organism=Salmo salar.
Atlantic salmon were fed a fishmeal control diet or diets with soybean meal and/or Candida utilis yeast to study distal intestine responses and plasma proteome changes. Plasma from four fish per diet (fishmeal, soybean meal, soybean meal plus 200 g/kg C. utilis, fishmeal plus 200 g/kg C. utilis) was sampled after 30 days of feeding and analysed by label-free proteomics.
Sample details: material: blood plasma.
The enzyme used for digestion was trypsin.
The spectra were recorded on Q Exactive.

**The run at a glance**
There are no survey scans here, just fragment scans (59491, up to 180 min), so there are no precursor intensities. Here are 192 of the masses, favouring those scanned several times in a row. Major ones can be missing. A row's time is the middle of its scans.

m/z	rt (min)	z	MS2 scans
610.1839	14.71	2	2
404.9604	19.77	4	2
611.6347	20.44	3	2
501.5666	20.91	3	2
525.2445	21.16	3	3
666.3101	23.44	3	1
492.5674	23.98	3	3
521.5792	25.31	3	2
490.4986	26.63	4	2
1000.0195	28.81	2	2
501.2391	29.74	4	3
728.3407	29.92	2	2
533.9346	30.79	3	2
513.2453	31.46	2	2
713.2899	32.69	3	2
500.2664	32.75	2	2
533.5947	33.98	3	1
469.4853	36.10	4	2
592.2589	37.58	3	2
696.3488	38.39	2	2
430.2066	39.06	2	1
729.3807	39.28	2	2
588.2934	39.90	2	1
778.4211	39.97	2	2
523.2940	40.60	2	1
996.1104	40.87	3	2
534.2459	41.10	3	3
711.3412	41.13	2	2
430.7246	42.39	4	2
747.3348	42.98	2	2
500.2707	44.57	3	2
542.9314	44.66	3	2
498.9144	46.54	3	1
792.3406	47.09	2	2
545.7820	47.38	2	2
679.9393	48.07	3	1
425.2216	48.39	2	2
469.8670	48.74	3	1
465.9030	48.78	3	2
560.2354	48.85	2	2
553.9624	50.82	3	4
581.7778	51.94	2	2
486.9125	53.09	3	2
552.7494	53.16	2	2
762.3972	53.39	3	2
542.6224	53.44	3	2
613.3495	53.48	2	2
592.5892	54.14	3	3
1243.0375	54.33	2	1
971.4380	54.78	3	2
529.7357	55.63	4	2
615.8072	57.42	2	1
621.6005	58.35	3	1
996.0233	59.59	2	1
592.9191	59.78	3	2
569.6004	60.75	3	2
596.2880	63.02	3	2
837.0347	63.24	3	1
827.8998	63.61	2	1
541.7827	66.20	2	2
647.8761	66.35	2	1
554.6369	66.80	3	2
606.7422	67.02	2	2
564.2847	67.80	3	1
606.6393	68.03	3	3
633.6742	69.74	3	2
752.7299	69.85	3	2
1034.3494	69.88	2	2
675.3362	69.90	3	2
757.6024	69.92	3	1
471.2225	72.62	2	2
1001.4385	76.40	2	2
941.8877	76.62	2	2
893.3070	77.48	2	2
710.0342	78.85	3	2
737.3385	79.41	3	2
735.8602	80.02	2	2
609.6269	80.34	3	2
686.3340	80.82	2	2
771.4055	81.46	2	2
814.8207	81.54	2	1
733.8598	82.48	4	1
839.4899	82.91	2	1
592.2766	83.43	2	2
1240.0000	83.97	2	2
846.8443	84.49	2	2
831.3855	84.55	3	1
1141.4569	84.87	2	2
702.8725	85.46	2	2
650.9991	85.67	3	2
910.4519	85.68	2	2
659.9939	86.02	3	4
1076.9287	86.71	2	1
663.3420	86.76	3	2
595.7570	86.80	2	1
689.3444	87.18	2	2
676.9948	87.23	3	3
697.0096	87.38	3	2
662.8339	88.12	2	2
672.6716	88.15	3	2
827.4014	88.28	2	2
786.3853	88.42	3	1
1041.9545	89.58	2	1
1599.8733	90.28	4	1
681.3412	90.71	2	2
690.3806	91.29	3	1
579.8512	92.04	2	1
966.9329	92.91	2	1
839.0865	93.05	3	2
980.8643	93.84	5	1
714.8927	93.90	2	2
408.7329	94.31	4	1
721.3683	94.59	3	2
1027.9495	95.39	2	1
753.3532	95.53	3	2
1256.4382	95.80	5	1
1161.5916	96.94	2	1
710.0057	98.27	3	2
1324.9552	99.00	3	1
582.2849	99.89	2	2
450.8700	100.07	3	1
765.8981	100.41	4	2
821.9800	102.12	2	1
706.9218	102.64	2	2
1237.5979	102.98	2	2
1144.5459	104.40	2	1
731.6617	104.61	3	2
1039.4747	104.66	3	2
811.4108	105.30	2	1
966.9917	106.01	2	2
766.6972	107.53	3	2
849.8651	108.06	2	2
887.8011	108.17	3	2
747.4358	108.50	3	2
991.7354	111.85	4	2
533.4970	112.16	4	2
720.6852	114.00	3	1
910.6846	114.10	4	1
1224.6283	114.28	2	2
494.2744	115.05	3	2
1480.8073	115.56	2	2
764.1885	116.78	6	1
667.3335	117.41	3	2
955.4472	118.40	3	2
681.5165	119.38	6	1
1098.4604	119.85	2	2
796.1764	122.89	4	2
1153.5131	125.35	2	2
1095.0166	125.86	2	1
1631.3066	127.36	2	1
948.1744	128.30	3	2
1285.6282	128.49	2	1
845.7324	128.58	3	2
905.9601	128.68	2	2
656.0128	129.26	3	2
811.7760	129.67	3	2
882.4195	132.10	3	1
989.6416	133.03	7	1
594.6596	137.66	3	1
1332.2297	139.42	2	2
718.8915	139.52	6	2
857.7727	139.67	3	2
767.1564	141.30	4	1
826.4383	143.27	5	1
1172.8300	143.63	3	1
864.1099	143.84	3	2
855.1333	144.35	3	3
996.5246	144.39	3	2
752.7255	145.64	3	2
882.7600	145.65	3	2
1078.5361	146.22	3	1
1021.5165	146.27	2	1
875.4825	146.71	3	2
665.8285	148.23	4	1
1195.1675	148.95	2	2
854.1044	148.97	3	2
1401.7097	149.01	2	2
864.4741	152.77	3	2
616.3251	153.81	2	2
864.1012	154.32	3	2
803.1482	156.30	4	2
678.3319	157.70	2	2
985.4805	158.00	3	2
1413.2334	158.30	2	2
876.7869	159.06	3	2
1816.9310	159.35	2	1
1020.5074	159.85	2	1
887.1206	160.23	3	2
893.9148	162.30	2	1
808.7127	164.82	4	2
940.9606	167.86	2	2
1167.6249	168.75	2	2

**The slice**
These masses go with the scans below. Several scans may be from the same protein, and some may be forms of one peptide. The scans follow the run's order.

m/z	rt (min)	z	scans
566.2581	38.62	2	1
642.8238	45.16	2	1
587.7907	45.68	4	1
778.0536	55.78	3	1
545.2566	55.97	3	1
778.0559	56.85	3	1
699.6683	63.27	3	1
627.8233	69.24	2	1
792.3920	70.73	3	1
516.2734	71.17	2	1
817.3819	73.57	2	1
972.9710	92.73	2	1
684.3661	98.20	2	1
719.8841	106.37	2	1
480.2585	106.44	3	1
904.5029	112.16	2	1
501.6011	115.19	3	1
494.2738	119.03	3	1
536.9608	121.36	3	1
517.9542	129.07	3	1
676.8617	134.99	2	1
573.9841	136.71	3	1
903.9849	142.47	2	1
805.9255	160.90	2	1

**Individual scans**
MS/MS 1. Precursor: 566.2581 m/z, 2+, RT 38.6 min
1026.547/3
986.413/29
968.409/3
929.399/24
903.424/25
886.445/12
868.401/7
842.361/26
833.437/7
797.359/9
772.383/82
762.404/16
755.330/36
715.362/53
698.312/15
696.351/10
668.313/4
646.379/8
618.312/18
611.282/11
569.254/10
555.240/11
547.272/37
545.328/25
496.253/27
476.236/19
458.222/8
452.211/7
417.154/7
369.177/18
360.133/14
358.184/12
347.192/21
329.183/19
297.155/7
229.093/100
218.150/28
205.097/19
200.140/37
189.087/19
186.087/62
Peptide call: [+43.0058]-GQMGPAAEEAK
Certainty: fairly high
Source protein: Apolipoprotein A-I isoform X1 (LOC100136573, A0A1S3NQ06)
Assigned peaks: 218.150 = y2 +AK, 347.192 = y3 +E, 476.236 = y4 +E, 547.272 = y5 +A, 618.312 = y6 +A, 715.362 = y7 +P, 358.184 = y7²⁺, 772.383 = y8 +G, 903.424 = y9 +M, 452.211 = y9²⁺, 229.093 = b2 +[+43.0058]-GQ, 360.133 = b3 +M, 417.154 = b4 +G, 200.140 = y2-H2O, 329.183 = y3-H2O, 458.222 = y4-H2O, 297.155 = GPAA internal, 369.177 = PAAE internal, 569.254 = PAAEEA internal

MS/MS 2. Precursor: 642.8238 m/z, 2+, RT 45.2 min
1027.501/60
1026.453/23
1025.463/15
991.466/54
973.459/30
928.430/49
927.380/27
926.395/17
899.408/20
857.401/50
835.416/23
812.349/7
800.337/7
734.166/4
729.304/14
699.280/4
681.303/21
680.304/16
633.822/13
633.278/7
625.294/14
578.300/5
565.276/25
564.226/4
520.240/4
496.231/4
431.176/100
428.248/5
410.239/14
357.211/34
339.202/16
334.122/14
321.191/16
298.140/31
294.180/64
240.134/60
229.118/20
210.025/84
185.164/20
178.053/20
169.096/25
Peptide call: EKVAPLSEDFK, carrying a sodium ion in place of a proton (+21.982 Da) at an undetermined site
Certainty: fairly high
Source protein: Apolipoprotein A-I isoform X1 (LOC100136573, A0A1S3NQ06)
Assigned peaks: 294.180 = y2 +FK, 857.401 = y7, 928.430 = y8 +A, 1027.501 = y9 +V, 578.300 = y10²⁺ +K, 357.211 = b3 +EKV, 428.248 = b4 +A, 991.466 = b9, 496.231 = b9²⁺, 240.134 = b2-H2O, 339.202 = b3-H2O, 410.239 = b4-H2O, 973.459 = b9-H2O, 633.822 = p-H2O²⁺, 169.096 = AP internal, 564.226 = PLSE[+21.9819]D internal

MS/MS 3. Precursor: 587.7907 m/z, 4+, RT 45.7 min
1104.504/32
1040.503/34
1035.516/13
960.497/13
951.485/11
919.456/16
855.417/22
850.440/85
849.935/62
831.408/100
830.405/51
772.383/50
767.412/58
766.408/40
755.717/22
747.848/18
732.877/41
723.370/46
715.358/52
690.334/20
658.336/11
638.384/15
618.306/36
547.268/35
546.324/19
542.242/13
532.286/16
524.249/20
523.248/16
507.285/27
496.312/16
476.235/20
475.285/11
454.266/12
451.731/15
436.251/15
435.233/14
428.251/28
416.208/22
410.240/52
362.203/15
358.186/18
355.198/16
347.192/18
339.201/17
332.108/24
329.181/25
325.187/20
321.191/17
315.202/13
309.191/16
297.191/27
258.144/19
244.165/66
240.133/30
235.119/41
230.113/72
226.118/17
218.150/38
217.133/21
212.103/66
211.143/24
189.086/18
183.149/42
Compared with scan 1, the neutral mass is about 1216.63 Da heavier. Recurring here: scan 1's y2, y3, y4, y5, y6, y7, y7²⁺ and y8.
Peptide call: EKVAPLSEDFKGQM[+15.9949]GPAAEEAK
Certainty: high
Source protein: Apolipoprotein A-I isoform X1 (LOC100136573, A0A1S3NQ06)
Assigned peaks: 218.150 = y2 +AK, 347.192 = y3 +E, 476.235 = y4 +E, 547.268 = y5 +A, 618.306 = y6 +A, 715.358 = y7 +P, 358.186 = y7²⁺, 772.383 = y8 +G, 524.249 = y10²⁺ +QM[+15.9949], 1104.504 = y11 +G, 690.334 = y13²⁺ +FK, 747.848 = y14²⁺ +D, 258.144 = b2 +EK, 428.251 = b4 +VA, 638.384 = b6 +PL, 329.181 = y3-H2O, 855.417 = y9-CH4SO, 1040.503 = y11-CH4SO, 658.336 = y13-CH4SO²⁺, 240.133 = b2-H2O, 339.201 = b3-H2O, 410.240 = b4-H2O, 507.285 = b5-H2O, 951.485 = b9-H2O, 226.118 = GPA internal, 332.108 = SED internal, 542.242 = PLSED internal

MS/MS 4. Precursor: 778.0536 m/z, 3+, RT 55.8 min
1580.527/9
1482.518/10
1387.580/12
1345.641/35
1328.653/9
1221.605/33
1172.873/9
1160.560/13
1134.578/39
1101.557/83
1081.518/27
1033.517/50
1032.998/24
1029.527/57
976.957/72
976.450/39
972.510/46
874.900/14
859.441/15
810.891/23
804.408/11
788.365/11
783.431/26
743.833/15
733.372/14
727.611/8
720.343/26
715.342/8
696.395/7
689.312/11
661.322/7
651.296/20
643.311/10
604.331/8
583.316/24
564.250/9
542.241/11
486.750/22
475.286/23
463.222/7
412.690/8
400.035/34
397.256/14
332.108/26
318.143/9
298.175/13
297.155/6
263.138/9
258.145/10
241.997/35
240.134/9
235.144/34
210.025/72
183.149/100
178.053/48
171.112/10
Peptide call: VAPLSEDFKGQMGPAAEEAKQ[+0.9840]K
Certainty: high
Source protein: Apolipoprotein A-I isoform X1 (LOC100136573, A0A1S3NQ06)
Assigned peaks: 475.286 = y4, 604.331 = y5 +E, 733.372 = y6 +E, 804.408 = y7 +A, 972.510 = y9 +PA, 486.750 = y9²⁺, 1029.527 = y10 +G, 1160.560 = y11 +M, 1345.641 = y13 +GQ, 976.450 = y18²⁺, 1032.998 = y19²⁺ +L, 1081.518 = y20²⁺ +P, 171.112 = b2 +VA, 258.145 = y2-H2O, 643.311 = b12-H2O²⁺, 720.343 = b14-H2O²⁺, 240.134 = PAA internal, 297.155 = GPAA internal, 298.175 = PLS internal, 332.108 = SED internal, 542.241 = PLSED internal, 689.312 = PLSEDF internal, 976.957 = y18²⁺+i

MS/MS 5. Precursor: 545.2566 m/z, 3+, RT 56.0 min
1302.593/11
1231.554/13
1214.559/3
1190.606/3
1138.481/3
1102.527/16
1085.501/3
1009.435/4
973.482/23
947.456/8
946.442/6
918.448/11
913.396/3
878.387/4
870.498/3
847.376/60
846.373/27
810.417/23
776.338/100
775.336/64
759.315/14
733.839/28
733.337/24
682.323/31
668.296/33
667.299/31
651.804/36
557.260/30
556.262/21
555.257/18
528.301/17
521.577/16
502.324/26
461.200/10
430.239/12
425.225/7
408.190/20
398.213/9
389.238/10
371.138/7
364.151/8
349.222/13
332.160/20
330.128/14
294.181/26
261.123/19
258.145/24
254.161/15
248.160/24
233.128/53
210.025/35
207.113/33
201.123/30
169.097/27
Peptide call: APYAEEYKEQMFK
Certainty: high
Source protein: Apolipoprotein A-I isoform X1 (LOC100136573, A0A1S3NQ06)
Assigned peaks: 294.181 = y2 +FK, 425.225 = y3 +M, 682.323 = y5 +EQ, 810.417 = y6 +K, 973.482 = y7 +Y, 1102.527 = y8 +E, 1231.554 = y9 +E, 1302.593 = y10 +A, 651.804 = y10²⁺, 733.337 = y11²⁺ +Y, 521.577 = y12³⁺ +P, 169.097 = b2 +AP, 332.160 = b3 +Y, 1085.501 = y8-NH3, 330.128 = AEE internal, 364.151 = YAE internal, 461.200 = PYAE internal, 733.839 = y11²⁺+i

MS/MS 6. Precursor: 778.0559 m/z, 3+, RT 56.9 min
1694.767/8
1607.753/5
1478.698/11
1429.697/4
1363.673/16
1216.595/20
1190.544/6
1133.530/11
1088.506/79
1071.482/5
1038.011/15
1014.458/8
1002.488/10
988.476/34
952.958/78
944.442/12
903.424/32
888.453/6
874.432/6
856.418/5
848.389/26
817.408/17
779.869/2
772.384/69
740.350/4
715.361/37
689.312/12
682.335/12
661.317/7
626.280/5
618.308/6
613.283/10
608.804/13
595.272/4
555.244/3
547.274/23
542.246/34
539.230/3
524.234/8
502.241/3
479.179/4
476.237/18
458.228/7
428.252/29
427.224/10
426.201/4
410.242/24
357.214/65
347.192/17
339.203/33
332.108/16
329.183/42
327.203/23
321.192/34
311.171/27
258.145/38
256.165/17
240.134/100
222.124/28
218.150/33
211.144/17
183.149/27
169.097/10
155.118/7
Relative to scan 3, the neutral mass is about 15.99 Da lighter. Shared peaks include that scan's b4, y2, y3, y4, y5, y6, y7 and y8. Shifted by that mass, divided by the ion's charge: scan 3's y11 to 1088.506, y13²⁺ to 682.335.
Peptide call: EKVAPLSEDFKGQMGPAAEEAK
Certainty: high
Source protein: Apolipoprotein A-I isoform X1 (LOC100136573, A0A1S3NQ06)
Assigned peaks: 218.150 = y2 +AK, 347.192 = y3 +E, 476.237 = y4 +E, 547.274 = y5 +A, 618.308 = y6 +A, 715.361 = y7 +P, 772.384 = y8 +G, 903.424 = y9 +M, 1088.506 = y11 +GQ, 1216.595 = y12 +K, 608.804 = y12²⁺, 1363.673 = y13 +F, 682.335 = y13²⁺, 1478.698 = y14 +D, 1607.753 = y15 +E, 1694.767 = y16 +S, 952.958 = y18²⁺ +PL, 988.476 = y19²⁺ +A, 1038.011 = y20²⁺ +V, 258.145 = b2 +EK, 357.214 = b3 +V, 428.252 = b4 +A, 329.183 = y3-H2O, 458.228 = y4-H2O, 1014.458 = y10-NH3, 1071.482 = y11-NH3, 944.442 = y18-NH3²⁺, 240.134 = b2-H2O, 339.203 = b3-H2O, 410.242 = b4-H2O, 169.097 = AP internal, 183.149 = PL-CO internal, 211.144 = PL internal, 332.108 = SED internal, 479.179 = SEDF internal, 542.246 = PLSED internal, 689.312 = PLSEDF internal

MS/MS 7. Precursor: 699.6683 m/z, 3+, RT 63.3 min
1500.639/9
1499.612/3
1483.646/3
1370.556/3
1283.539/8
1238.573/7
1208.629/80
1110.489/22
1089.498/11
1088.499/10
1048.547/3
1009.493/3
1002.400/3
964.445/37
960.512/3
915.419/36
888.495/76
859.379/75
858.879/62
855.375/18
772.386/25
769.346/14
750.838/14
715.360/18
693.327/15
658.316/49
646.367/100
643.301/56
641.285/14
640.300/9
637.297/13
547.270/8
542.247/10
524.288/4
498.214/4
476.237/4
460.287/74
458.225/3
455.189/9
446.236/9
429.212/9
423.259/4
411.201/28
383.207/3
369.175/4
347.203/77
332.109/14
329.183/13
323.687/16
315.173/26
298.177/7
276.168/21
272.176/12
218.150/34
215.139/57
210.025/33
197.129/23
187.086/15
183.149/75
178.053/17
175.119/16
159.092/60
Peptide call: unassigned

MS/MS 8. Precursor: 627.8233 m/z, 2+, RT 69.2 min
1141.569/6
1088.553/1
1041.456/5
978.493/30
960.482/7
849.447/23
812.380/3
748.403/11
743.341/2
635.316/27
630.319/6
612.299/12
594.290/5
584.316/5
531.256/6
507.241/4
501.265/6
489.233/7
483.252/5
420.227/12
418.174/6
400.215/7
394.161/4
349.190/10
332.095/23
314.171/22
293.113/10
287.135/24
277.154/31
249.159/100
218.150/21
Peptide call: LYETISQAMKA
Certainty: high
Source protein: Apolipoprotein A-I isoform X1 (LOC100136573, A0A1S3NQ06)
Assigned peaks: 218.150 = y2 +KA, 349.190 = y3 +M, 420.227 = y4 +A, 635.316 = y6 +SQ, 748.403 = y7 +I, 849.447 = y8 +T, 978.493 = y9 +E, 277.154 = b2 +LY, 507.241 = b4 +ET, 531.256 = y5-NH3, 960.482 = y9-H2O, 489.233 = b4-H2O, 249.159 = a2, 287.135 = SQA internal, 293.113 = YE internal, 394.161 = YET internal, 418.174 = SQAM internal

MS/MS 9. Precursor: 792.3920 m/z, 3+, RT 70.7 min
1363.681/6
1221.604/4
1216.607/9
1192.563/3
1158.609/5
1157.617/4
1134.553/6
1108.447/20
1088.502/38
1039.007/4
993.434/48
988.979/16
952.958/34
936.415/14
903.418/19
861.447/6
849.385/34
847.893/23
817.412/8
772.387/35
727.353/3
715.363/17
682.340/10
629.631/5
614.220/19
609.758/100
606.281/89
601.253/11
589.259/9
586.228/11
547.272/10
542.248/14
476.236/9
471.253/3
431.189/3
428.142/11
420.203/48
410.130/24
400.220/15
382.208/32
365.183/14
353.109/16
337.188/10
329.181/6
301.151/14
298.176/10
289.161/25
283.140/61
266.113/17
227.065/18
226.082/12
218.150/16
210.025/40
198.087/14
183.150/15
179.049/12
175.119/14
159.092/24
Relative to scan 6, this peptide measures about 43.01 Da heavier. Shared peaks include that scan's y7, y8, y9, y11, y12, y13, y13²⁺ and y18²⁺. Moved by the same mass: that scan's b2 to 301.151, b3 to 400.220, b4 to 471.253.
Peptide call: EK[+43.0058]VAPLSEDFKGQMGPAAEEAK
Certainty: medium
Close rivals: [+43.0058]-EKVAPLSEDFKGQMGPAAEEAK, very low
Source protein: Apolipoprotein A-I isoform X1 (LOC100136573, A0A1S3NQ06)
Assigned peaks under the best match: 218.150 = y2 +AK, 476.236 = y4 +EE, 547.272 = y5 +A, 715.363 = y7 +PA, 772.387 = y8 +G, 903.418 = y9 +M, 1088.502 = y11 +GQ, 1216.607 = y12 +K, 1363.681 = y13 +F, 682.340 = y13²⁺, 847.893 = y16²⁺ +SED, 952.958 = y18²⁺ +PL, 301.151 = b2 +EK[+43.0058], 400.220 = b3 +V, 471.253 = b4 +A, 329.181 = y3-H2O, 283.140 = b2-H2O, 382.208 = b3-H2O, 298.176 = PLS internal, 542.248 = PLSED internal

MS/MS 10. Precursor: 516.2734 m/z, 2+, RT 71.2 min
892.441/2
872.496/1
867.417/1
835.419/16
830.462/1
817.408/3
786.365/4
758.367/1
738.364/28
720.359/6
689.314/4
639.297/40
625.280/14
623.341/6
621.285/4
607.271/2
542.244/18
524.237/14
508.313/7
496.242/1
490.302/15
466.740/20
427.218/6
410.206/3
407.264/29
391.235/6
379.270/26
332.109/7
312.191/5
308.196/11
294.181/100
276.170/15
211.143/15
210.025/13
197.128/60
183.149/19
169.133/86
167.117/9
Peptide call: [+26.0157]-VAPLSEDFK
Certainty: fairly high
Source protein: Apolipoprotein A-I isoform X1 (LOC100136573, A0A1S3NQ06)
Assigned peaks: 625.280 = y5, 835.419 = y7 +PL, 197.128 = b2 +[+26.0157]-VA, 294.181 = b3 +P, 407.264 = b4 +L, 623.341 = b6 +SE, 738.364 = b7 +D, 607.271 = y5-H2O, 817.408 = y7-H2O, 276.170 = b3-H2O, 720.359 = b7-H2O, 867.417 = b8-H2O, 169.133 = a2, 379.270 = a4, 183.149 = PL-CO internal, 211.143 = PL internal, 332.109 = SED internal, 427.218 = PLSE internal, 542.244 = PLSED internal, 689.314 = PLSEDF internal

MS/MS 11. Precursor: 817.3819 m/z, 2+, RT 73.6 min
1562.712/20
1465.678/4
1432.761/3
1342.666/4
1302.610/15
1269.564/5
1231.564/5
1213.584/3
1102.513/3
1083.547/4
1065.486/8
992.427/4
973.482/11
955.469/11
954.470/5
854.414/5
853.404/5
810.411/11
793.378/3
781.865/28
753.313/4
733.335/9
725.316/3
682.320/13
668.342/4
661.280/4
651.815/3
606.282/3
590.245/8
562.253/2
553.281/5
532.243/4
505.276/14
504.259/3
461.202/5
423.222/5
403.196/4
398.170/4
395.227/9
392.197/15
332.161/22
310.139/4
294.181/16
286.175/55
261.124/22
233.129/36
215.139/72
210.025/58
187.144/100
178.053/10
Same neutral mass as scan 5, at another charge, but 18 min later. The peaks in common include scan 5's y5, y6, y7, y8, y9, y10, y10²⁺ and y11²⁺.
Peptide call: APYAEEYKEQMFK
Certainty: high
Source protein: Apolipoprotein A-I isoform X1 (LOC100136573, A0A1S3NQ06)
Assigned peaks: 294.181 = y2 +FK, 553.281 = y4 +QM, 682.320 = y5 +E, 810.411 = y6 +K, 973.482 = y7 +Y, 1102.513 = y8 +E, 1231.564 = y9 +E, 1302.610 = y10 +A, 651.815 = y10²⁺, 1465.678 = y11 +Y, 733.335 = y11²⁺, 1562.712 = y12 +P, 781.865 = y12²⁺, 332.161 = b3 +APY, 403.196 = b4 +A, 532.243 = b5 +E, 661.280 = b6 +E, 793.378 = y6-NH3, 955.469 = y7-H2O, 461.202 = PYAE internal, 590.245 = PYAEE internal, 753.313 = PYAEEY internal

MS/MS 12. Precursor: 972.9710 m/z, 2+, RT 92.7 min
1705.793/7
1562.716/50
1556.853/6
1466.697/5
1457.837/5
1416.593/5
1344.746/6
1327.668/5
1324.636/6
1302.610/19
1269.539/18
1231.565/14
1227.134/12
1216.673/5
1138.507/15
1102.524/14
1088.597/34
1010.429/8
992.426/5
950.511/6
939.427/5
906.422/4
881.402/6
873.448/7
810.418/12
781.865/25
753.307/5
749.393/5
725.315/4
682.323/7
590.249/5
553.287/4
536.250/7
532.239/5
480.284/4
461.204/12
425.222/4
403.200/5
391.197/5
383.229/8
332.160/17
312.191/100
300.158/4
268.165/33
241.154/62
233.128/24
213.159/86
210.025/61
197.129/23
Compared with scan 11, the neutral mass is about 311.18 Da heavier. The peaks in common include scan 11's y5, y6, y8, y9, y10, y12 and y12²⁺.
Peptide call: [+26.0157]-TLAAPYAEEYKEQMFK
Certainty: fairly high
Source protein: Apolipoprotein A-I isoform X1 (LOC100136573, A0A1S3NQ06)
Assigned peaks: 425.222 = y3 +MFK, 682.323 = y5 +EQ, 810.418 = y6 +K, 1102.524 = y8 +EY, 1231.565 = y9 +E, 1302.610 = y10 +A, 1562.716 = y12 +PY, 781.865 = y12²⁺, 241.154 = b2 +[+26.0157]-TL, 312.191 = b3 +A, 383.229 = b4 +A, 480.284 = b5 +P, 536.250 = y4-NH3, 213.159 = a2, 332.160 = APY internal, 403.200 = AAPY internal, 461.204 = PYAE internal, 590.249 = PYAEE internal, 753.307 = PYAEEY internal

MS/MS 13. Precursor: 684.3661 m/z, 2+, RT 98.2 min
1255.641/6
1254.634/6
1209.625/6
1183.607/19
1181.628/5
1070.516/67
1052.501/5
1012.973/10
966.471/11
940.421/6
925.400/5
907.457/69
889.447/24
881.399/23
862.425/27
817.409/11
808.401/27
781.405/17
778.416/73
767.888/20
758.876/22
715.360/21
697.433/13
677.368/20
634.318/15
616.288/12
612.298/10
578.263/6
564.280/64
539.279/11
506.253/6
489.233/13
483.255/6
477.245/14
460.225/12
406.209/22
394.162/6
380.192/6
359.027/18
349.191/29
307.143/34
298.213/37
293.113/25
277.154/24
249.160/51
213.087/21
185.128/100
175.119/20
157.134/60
Peptide call: LALYETISQAMK
Certainty: high
Source protein: Apolipoprotein A-I isoform X1 (LOC100136573, A0A1S3NQ06)
Assigned peaks: 349.191 = y3 +AMK, 477.245 = y4 +Q, 564.280 = y5 +S, 677.368 = y6 +I, 778.416 = y7 +T, 907.457 = y8 +E, 1070.516 = y9 +Y, 1183.607 = y10 +L, 1254.634 = y11 +A, 185.128 = b2 +LA, 298.213 = b3 +L, 460.225 = y4-NH3, 889.447 = y8-H2O, 1052.501 = y9-H2O, 157.134 = a2, 249.160 = LY-CO internal, 277.154 = LY internal, 293.113 = YE internal, 394.162 = YET internal, 1255.641 = y11+i

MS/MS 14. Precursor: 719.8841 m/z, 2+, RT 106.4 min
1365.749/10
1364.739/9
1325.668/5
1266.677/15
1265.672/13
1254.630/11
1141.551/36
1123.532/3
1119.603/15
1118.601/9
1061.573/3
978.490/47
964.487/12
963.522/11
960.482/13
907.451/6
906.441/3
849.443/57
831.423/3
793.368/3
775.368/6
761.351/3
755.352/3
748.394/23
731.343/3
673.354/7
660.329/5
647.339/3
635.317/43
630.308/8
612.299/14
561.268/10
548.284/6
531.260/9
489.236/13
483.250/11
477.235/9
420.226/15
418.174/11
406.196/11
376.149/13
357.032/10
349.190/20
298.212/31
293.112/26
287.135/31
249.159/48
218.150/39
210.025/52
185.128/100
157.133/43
Against scan 13, this peptide measures about 71.04 Da heavier. The peaks in common include that scan's b2 and b3. Shifted by that mass: that scan's y3 to 420.226 (y4 here), y4 to 548.284 (y5 here), y5 to 635.317 (y6 here), y6 to 748.394 (y7 here), y7 to 849.443 (y8 here).
Peptide call: LALYETISQAMKA
Certainty: high
Source protein: Apolipoprotein A-I isoform X1 (LOC100136573, A0A1S3NQ06)
Assigned peaks: 218.150 = y2 +KA, 349.190 = y3 +M, 420.226 = y4 +A, 548.284 = y5 +Q, 635.317 = y6 +S, 748.394 = y7 +I, 849.443 = y8 +T, 978.490 = y9 +E, 1141.551 = y10 +Y, 1254.630 = y11 +L, 1325.668 = y12 +A, 185.128 = b2 +LA, 298.212 = b3 +L, 531.260 = y5-NH3, 960.482 = y9-H2O, 1123.532 = y10-H2O, 673.354 = b6-H2O, 157.133 = a2, 287.135 = SQA internal, 293.112 = YE internal, 406.196 = LYE internal, 418.174 = SQAM internal, 477.235 = ALYE internal

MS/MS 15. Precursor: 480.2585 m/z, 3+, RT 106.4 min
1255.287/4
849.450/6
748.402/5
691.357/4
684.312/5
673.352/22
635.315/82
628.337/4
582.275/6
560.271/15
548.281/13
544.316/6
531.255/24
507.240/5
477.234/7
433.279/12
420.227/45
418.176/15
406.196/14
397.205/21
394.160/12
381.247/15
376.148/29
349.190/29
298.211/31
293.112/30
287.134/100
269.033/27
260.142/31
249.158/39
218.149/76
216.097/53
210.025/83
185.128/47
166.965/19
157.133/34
Same neutral mass as scan 14, at another charge and at about the same time. The peaks in common include scan 14's b3, y2, y3, y4, y5, y6, y7 and y8.
Peptide call: LALYETISQAMKA
Certainty: high
Source protein: Apolipoprotein A-I isoform X1 (LOC100136573, A0A1S3NQ06)
Assigned peaks: 218.149 = y2 +KA, 349.190 = y3 +M, 420.227 = y4 +A, 548.281 = y5 +Q, 635.315 = y6 +S, 748.402 = y7 +I, 849.450 = y8 +T, 185.128 = b2 +LA, 298.211 = b3 +L, 691.357 = b6 +YET, 531.255 = y5-NH3, 673.352 = b6-H2O, 157.133 = a2, 216.097 = SQ internal, 260.142 = MK internal, 287.134 = SQA internal, 293.112 = YE internal, 376.148 = YET-H2O internal, 394.160 = YET internal, 406.196 = LYE internal, 418.176 = SQAM internal, 477.234 = ALYE internal, 507.240 = LYET internal

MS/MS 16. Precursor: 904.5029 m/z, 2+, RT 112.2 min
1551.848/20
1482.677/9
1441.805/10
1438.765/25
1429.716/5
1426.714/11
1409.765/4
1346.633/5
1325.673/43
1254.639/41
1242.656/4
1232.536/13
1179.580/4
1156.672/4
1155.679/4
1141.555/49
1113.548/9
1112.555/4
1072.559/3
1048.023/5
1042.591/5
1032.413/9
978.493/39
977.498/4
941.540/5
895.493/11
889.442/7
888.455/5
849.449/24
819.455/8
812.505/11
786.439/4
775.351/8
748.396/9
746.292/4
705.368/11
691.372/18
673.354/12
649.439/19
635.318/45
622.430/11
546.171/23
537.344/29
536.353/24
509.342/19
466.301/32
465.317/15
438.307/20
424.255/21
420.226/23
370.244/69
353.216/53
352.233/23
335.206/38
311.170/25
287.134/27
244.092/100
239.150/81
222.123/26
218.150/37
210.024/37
Compared with scan 15, the neutral mass is about 369.24 Da heavier. The peaks in common include scan 15's y2, y4, y6, y7 and y8.
Peptide call: QKLLALYETISQAMKA
Certainty: high
Source protein: Apolipoprotein A-I isoform X1 (LOC100136573, A0A1S3NQ06)
Assigned peaks: 218.150 = y2 +KA, 420.226 = y4 +AM, 635.318 = y6 +SQ, 748.396 = y7 +I, 849.449 = y8 +T, 978.493 = y9 +E, 1141.555 = y10 +Y, 1254.639 = y11 +L, 1325.673 = y12 +A, 1438.765 = y13 +L, 1551.848 = y14 +L, 370.244 = b3 +QKL, 239.150 = b2-H2O, 352.233 = b3-H2O, 353.216 = b3-NH3, 465.317 = b4-H2O, 466.301 = b4-NH3, 536.353 = b5-H2O, 537.344 = b5-NH3, 649.439 = b6-H2O, 812.505 = b7-H2O, 941.540 = b8-H2O, 1042.591 = b9-H2O, 1155.679 = b10-H2O, 1441.805 = b13-H2O, 895.493 = p-H2O²⁺, 287.134 = SQA internal, 1156.672 = b10-H2O+i

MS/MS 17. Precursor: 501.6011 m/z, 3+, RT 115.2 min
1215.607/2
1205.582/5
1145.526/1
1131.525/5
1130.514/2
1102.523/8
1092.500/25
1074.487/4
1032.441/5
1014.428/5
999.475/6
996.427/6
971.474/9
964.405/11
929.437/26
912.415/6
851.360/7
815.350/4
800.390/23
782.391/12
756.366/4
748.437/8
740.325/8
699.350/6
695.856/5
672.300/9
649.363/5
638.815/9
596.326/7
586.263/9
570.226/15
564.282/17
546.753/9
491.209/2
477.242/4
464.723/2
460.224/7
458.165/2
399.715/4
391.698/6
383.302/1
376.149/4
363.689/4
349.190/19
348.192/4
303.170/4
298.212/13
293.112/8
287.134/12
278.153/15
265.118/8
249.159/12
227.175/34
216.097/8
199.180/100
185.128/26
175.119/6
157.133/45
Peptide call: none found

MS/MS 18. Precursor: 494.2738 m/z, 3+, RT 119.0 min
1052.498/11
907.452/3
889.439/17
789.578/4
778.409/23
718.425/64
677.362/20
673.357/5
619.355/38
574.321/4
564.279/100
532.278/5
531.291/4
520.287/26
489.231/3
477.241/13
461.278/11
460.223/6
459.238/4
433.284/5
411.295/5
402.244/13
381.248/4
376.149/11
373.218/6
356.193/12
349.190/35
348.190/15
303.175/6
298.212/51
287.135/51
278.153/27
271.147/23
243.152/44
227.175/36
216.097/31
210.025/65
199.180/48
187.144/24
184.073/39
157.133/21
Compared with scan 13, this peptide measures about 113.08 Da heavier. Shared peaks include that scan's y3, y5, y6, y7 and y8. Shifted by that mass: that scan's b2 to 298.212 (b3 here), b3 to 411.295 (b4 here).
Peptide call: LLALYETISQAMK
Certainty: high
Source protein: Apolipoprotein A-I isoform X1 (LOC100136573, A0A1S3NQ06)
Assigned peaks: 278.153 = y2 +MK, 349.190 = y3 +A, 564.279 = y5 +SQ, 677.362 = y6 +I, 778.409 = y7 +T, 907.452 = y8 +E, 227.175 = b2 +LL, 298.212 = b3 +A, 411.295 = b4 +L, 459.238 = y4-H2O, 460.223 = y4-NH3, 889.439 = y8-H2O, 1052.498 = y9-H2O, 199.180 = a2, 216.097 = SQ internal, 287.135 = SQA internal, 348.190 = ALY internal

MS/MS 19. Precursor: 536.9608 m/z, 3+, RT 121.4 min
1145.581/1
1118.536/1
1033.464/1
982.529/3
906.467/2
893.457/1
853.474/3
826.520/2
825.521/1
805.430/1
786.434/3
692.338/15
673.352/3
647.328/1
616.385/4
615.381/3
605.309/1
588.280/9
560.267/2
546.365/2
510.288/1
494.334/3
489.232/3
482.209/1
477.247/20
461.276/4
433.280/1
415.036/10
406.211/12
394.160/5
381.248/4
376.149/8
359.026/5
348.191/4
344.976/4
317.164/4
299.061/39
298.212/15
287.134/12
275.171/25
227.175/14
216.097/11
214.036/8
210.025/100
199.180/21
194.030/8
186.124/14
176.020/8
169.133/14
Against scan 18, the neutral mass is about 128.06 Da heavier. Recurring here: that scan's b2 and b3. Shifted by that mass: that scan's y2 to 406.211 (y3 here), y3 to 477.247 (y4 here), y5 to 692.338 (y6 here), y7 to 906.467 (y8 here).
Peptide call: LLALYETISQAMK[+57.0215]A
Certainty: medium
Source protein: Apolipoprotein A-I isoform X1 (LOC100136573, A0A1S3NQ06), if the peptide is right
Assigned peaks: 275.171 = y2 +K[+57.0215]A, 406.211 = y3 +M, 477.247 = y4 +A, 605.309 = y5 +Q, 692.338 = y6 +S, 906.467 = y8 +TI, 227.175 = b2 +LL, 298.212 = b3 +A, 588.280 = y5-NH3, 647.328 = y11-H2O²⁺, 786.434 = b7-H2O, 199.180 = a2, 287.134 = SQA internal, 348.191 = ALY internal, 376.149 = YET-H2O internal, 394.160 = YET internal, 461.276 = LALY internal

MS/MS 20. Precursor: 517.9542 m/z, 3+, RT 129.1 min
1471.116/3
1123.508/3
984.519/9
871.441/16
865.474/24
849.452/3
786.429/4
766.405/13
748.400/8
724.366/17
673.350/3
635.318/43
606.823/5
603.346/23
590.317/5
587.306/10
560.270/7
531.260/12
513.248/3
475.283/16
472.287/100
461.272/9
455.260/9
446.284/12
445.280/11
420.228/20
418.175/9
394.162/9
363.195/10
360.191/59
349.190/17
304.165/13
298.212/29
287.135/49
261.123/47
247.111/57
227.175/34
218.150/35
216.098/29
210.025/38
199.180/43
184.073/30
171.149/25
Against scan 18, the neutral mass is about 71.04 Da heavier. Shared peaks include scan 18's b2 and b3. Shifted by that mass: that scan's y2 to 349.190 (y3 here), y3 to 420.228 (y4 here), y5 to 635.318 (y6 here), y6 to 748.400 (y7 here), y7 to 849.452 (y8 here).
Peptide call: LLALYETISQAMKA
Certainty: high
Source protein: Apolipoprotein A-I isoform X1 (LOC100136573, A0A1S3NQ06)
Assigned peaks: 218.150 = y2 +KA, 349.190 = y3 +M, 420.228 = y4 +A, 635.318 = y6 +SQ, 748.400 = y7 +I, 849.452 = y8 +T, 227.175 = b2 +LL, 298.212 = b3 +A, 531.260 = y5-NH3, 199.180 = a2, 287.135 = SQA internal, 394.162 = YET internal, 418.175 = SQAM internal, 461.272 = LALY internal

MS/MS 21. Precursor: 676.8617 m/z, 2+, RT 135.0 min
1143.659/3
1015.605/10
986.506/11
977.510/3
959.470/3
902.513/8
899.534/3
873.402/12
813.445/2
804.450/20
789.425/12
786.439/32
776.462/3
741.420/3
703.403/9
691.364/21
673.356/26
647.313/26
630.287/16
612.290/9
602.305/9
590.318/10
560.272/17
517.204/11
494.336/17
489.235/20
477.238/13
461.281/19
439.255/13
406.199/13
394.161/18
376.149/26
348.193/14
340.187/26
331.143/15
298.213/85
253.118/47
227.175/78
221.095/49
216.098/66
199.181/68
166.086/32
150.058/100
Compared with scan 18, the neutral mass is about 128.09 Da lighter. Recurring here: scan 18's b2 and b3. Moved by the same mass: that scan's y2 to 150.058 (y1 here), y3 to 221.095 (y2 here).
Peptide call: LLALYETISQAM
Certainty: high
Source protein: Apolipoprotein A-I isoform X1 (LOC100136573, A0A1S3NQ06)
Assigned peaks: 150.058 = y1 +M, 221.095 = y2 +A, 227.175 = b2 +LL, 298.213 = b3 +A, 703.403 = b6 +LYE, 804.450 = b7 +T, 331.143 = y3-H2O, 786.439 = b7-H2O, 199.181 = a2, 216.098 = SQ internal, 348.193 = ALY internal, 376.149 = YET-H2O internal, 394.161 = YET internal, 406.199 = LYE internal, 477.238 = ALYE internal

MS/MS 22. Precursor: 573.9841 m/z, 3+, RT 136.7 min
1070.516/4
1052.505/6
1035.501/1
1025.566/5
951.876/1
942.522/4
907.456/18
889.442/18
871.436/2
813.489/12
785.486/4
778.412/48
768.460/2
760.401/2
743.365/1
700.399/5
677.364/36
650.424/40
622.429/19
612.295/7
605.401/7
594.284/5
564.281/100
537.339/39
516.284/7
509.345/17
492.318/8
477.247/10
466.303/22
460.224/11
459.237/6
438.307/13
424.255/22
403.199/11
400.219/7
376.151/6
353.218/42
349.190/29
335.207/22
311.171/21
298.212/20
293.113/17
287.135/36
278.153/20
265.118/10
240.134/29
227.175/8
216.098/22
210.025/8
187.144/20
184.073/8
Compared with scan 18, this peptide measures about 239.13 Da heavier. Shared peaks include scan 18's y2, y3, y5, y6, y7 and y8. Moved by the same mass: scan 18's b2 to 466.303 (b4 here), b3 to 537.339 (b5 here), b4 to 650.424 (b6 here).
Peptide call: [-17.0265]-QKLLALYETISQAMK
Certainty: high
Source protein: Apolipoprotein A-I isoform X1 (LOC100136573, A0A1S3NQ06)
Assigned peaks: 278.153 = y2 +MK, 349.190 = y3 +A, 477.247 = y4 +Q, 564.281 = y5 +S, 677.364 = y6 +I, 778.412 = y7 +T, 907.456 = y8 +E, 1070.516 = y9 +Y, 240.134 = b2 +[-17.0265]-QK, 353.218 = b3 +L, 466.303 = b4 +L, 537.339 = b5 +A, 650.424 = b6 +L, 813.489 = b7 +Y, 942.522 = b8 +E, 459.237 = y4-H2O, 460.224 = y4-NH3, 760.401 = y7-H2O, 889.442 = y8-H2O, 1052.505 = y9-H2O, 335.207 = b3-H2O, 1025.566 = b9-H2O, 438.307 = a4, 509.345 = a5, 622.429 = a6, 785.486 = a7, 216.098 = SQ internal, 227.175 = LL internal, 265.118 = YE-CO internal, 287.135 = SQA internal, 293.113 = YE internal, 298.212 = LLA internal, 400.219 = ISQA internal

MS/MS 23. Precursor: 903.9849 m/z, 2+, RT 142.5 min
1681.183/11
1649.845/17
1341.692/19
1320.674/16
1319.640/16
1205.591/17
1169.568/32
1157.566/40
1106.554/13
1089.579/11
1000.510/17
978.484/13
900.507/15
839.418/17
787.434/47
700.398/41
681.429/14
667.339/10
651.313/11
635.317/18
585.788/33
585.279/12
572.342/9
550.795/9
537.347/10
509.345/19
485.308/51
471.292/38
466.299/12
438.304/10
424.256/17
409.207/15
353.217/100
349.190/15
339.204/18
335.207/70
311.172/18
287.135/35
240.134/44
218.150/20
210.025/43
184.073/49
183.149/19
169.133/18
Against scan 22, the neutral mass is about 87.02 Da heavier. Shared peaks include scan 22's b2, b3, b4 and b5. Shifted by that mass: scan 22's y5 to 651.313 (y6 here), y9 to 1157.566 (y10 here).
Peptide call: [-17.0265]-QKLLALYETISQAM[+15.9949]KA
Certainty: fairly high
Source protein: Apolipoprotein A-I isoform X1 (LOC100136573, A0A1S3NQ06)
Assigned peaks: 218.150 = y2 +KA, 651.313 = y6, 1157.566 = y10, 1341.692 = y12 +AL, 240.134 = b2 +[-17.0265]-QK, 353.217 = b3 +L, 466.299 = b4 +L, 537.347 = b5 +A, 700.398 = y7-CH4SO, 335.207 = b3-H2O, 509.345 = a5, 287.135 = SQA internal

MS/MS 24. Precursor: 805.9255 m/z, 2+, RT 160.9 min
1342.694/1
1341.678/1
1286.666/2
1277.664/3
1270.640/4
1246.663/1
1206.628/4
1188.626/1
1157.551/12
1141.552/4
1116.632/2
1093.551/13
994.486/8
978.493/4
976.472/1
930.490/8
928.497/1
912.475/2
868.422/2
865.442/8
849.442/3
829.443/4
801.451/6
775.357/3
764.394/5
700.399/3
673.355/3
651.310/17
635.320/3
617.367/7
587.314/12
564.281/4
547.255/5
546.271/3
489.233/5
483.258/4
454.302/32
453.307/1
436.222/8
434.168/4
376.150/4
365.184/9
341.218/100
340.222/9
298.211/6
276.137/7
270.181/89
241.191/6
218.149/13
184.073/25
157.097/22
Against scan 23, the neutral mass is about 196.12 Da lighter. The peaks in common include scan 23's y2, y6, y10 and y12. Moved by the same mass: that scan's b3 to 157.097 (b1 here), b4 to 270.181 (b2 here).
Peptide call: [+43.0058]-LLALYETISQAM[+15.9949]KA
Certainty: fairly high
Source protein: Apolipoprotein A-I isoform X1 (LOC100136573, A0A1S3NQ06)
Assigned peaks: 218.149 = y2 +KA, 365.184 = y3 +M[+15.9949], 436.222 = y4 +A, 564.281 = y5 +Q, 651.310 = y6 +S, 764.394 = y7 +I, 865.442 = y8 +T, 994.486 = y9 +E, 1157.551 = y10 +Y, 1270.640 = y11 +L, 1341.678 = y12 +A, 157.097 = b1 +[+43.0058]-L, 270.181 = b2 +L, 341.218 = b3 +A, 454.302 = b4 +L, 617.367 = b5 +Y, 1246.663 = b11, 547.255 = y5-NH3, 587.314 = y6-CH4SO, 700.399 = y7-CH4SO, 801.451 = y8-CH4SO, 930.490 = y9-CH4SO, 976.472 = y9-H2O, 489.233 = y9-NH3²⁺, 1093.551 = y10-CH4SO, 1206.628 = y11-CH4SO, 1277.664 = y12-CH4SO, 829.443 = b7-H2O, 276.137 = M[+15.9949]K internal, 298.211 = LAL internal, 434.168 = SQAM[+15.9949] internal

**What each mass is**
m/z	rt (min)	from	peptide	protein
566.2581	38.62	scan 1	[+43.0058]-GQMGPAAEEAK	Apolipoprotein A-I isoform X1 (A0A1S3NQ06)
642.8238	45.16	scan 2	EKVAPLSEDFK, carrying a sodium ion in place of a proton (+21.982 Da) at an undetermined site	Apolipoprotein A-I isoform X1 (A0A1S3NQ06)
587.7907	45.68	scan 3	EKVAPLSEDFKGQM[+15.9949]GPAAEEAK	Apolipoprotein A-I isoform X1 (A0A1S3NQ06)
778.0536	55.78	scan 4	VAPLSEDFKGQMGPAAEEAKQ[+0.9840]K	Apolipoprotein A-I isoform X1 (A0A1S3NQ06)
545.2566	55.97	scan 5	APYAEEYKEQMFK	Apolipoprotein A-I isoform X1 (A0A1S3NQ06)
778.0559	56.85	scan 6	EKVAPLSEDFKGQMGPAAEEAK	Apolipoprotein A-I isoform X1 (A0A1S3NQ06)
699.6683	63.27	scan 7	no label	-
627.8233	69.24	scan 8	LYETISQAMKA	Apolipoprotein A-I isoform X1 (A0A1S3NQ06)
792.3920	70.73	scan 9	EK[+43.0058]VAPLSEDFKGQMGPAAEEAK (site uncertain)	Apolipoprotein A-I isoform X1 (A0A1S3NQ06)
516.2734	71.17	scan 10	[+26.0157]-VAPLSEDFK	Apolipoprotein A-I isoform X1 (A0A1S3NQ06)
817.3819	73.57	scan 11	APYAEEYKEQMFK	Apolipoprotein A-I isoform X1 (A0A1S3NQ06)
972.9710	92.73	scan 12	[+26.0157]-TLAAPYAEEYKEQMFK	Apolipoprotein A-I isoform X1 (A0A1S3NQ06)
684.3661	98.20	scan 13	LALYETISQAMK	Apolipoprotein A-I isoform X1 (A0A1S3NQ06)
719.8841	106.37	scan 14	LALYETISQAMKA	Apolipoprotein A-I isoform X1 (A0A1S3NQ06)
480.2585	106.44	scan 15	LALYETISQAMKA	Apolipoprotein A-I isoform X1 (A0A1S3NQ06)
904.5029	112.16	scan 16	QKLLALYETISQAMKA	Apolipoprotein A-I isoform X1 (A0A1S3NQ06)
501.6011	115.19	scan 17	no label	-
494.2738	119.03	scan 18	LLALYETISQAMK	Apolipoprotein A-I isoform X1 (A0A1S3NQ06)
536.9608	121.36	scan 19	LLALYETISQAMK[+57.0215]A (uncertain)	Apolipoprotein A-I isoform X1 (A0A1S3NQ06), if the peptide is right
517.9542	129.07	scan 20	LLALYETISQAMKA	Apolipoprotein A-I isoform X1 (A0A1S3NQ06)
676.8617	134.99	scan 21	LLALYETISQAM	Apolipoprotein A-I isoform X1 (A0A1S3NQ06)
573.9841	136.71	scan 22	[-17.0265]-QKLLALYETISQAMK	Apolipoprotein A-I isoform X1 (A0A1S3NQ06)
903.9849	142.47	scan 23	[-17.0265]-QKLLALYETISQAM[+15.9949]KA	Apolipoprotein A-I isoform X1 (A0A1S3NQ06)
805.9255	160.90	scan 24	[+43.0058]-LLALYETISQAM[+15.9949]KA	Apolipoprotein A-I isoform X1 (A0A1S3NQ06)

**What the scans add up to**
- Scans 1, 2, 3, 4, 5, 6, 8, 9, 10, 11, 12, 13, 14, 15, 16, 18, 20, 21, 22, 23 and 24: 15 peptides of Apolipoprotein A-I isoform X1 (LOC100136573, A0A1S3NQ06). These scans cover residues 203-218 and 225-262 of its 262 residues. Scan 19 may belong here too.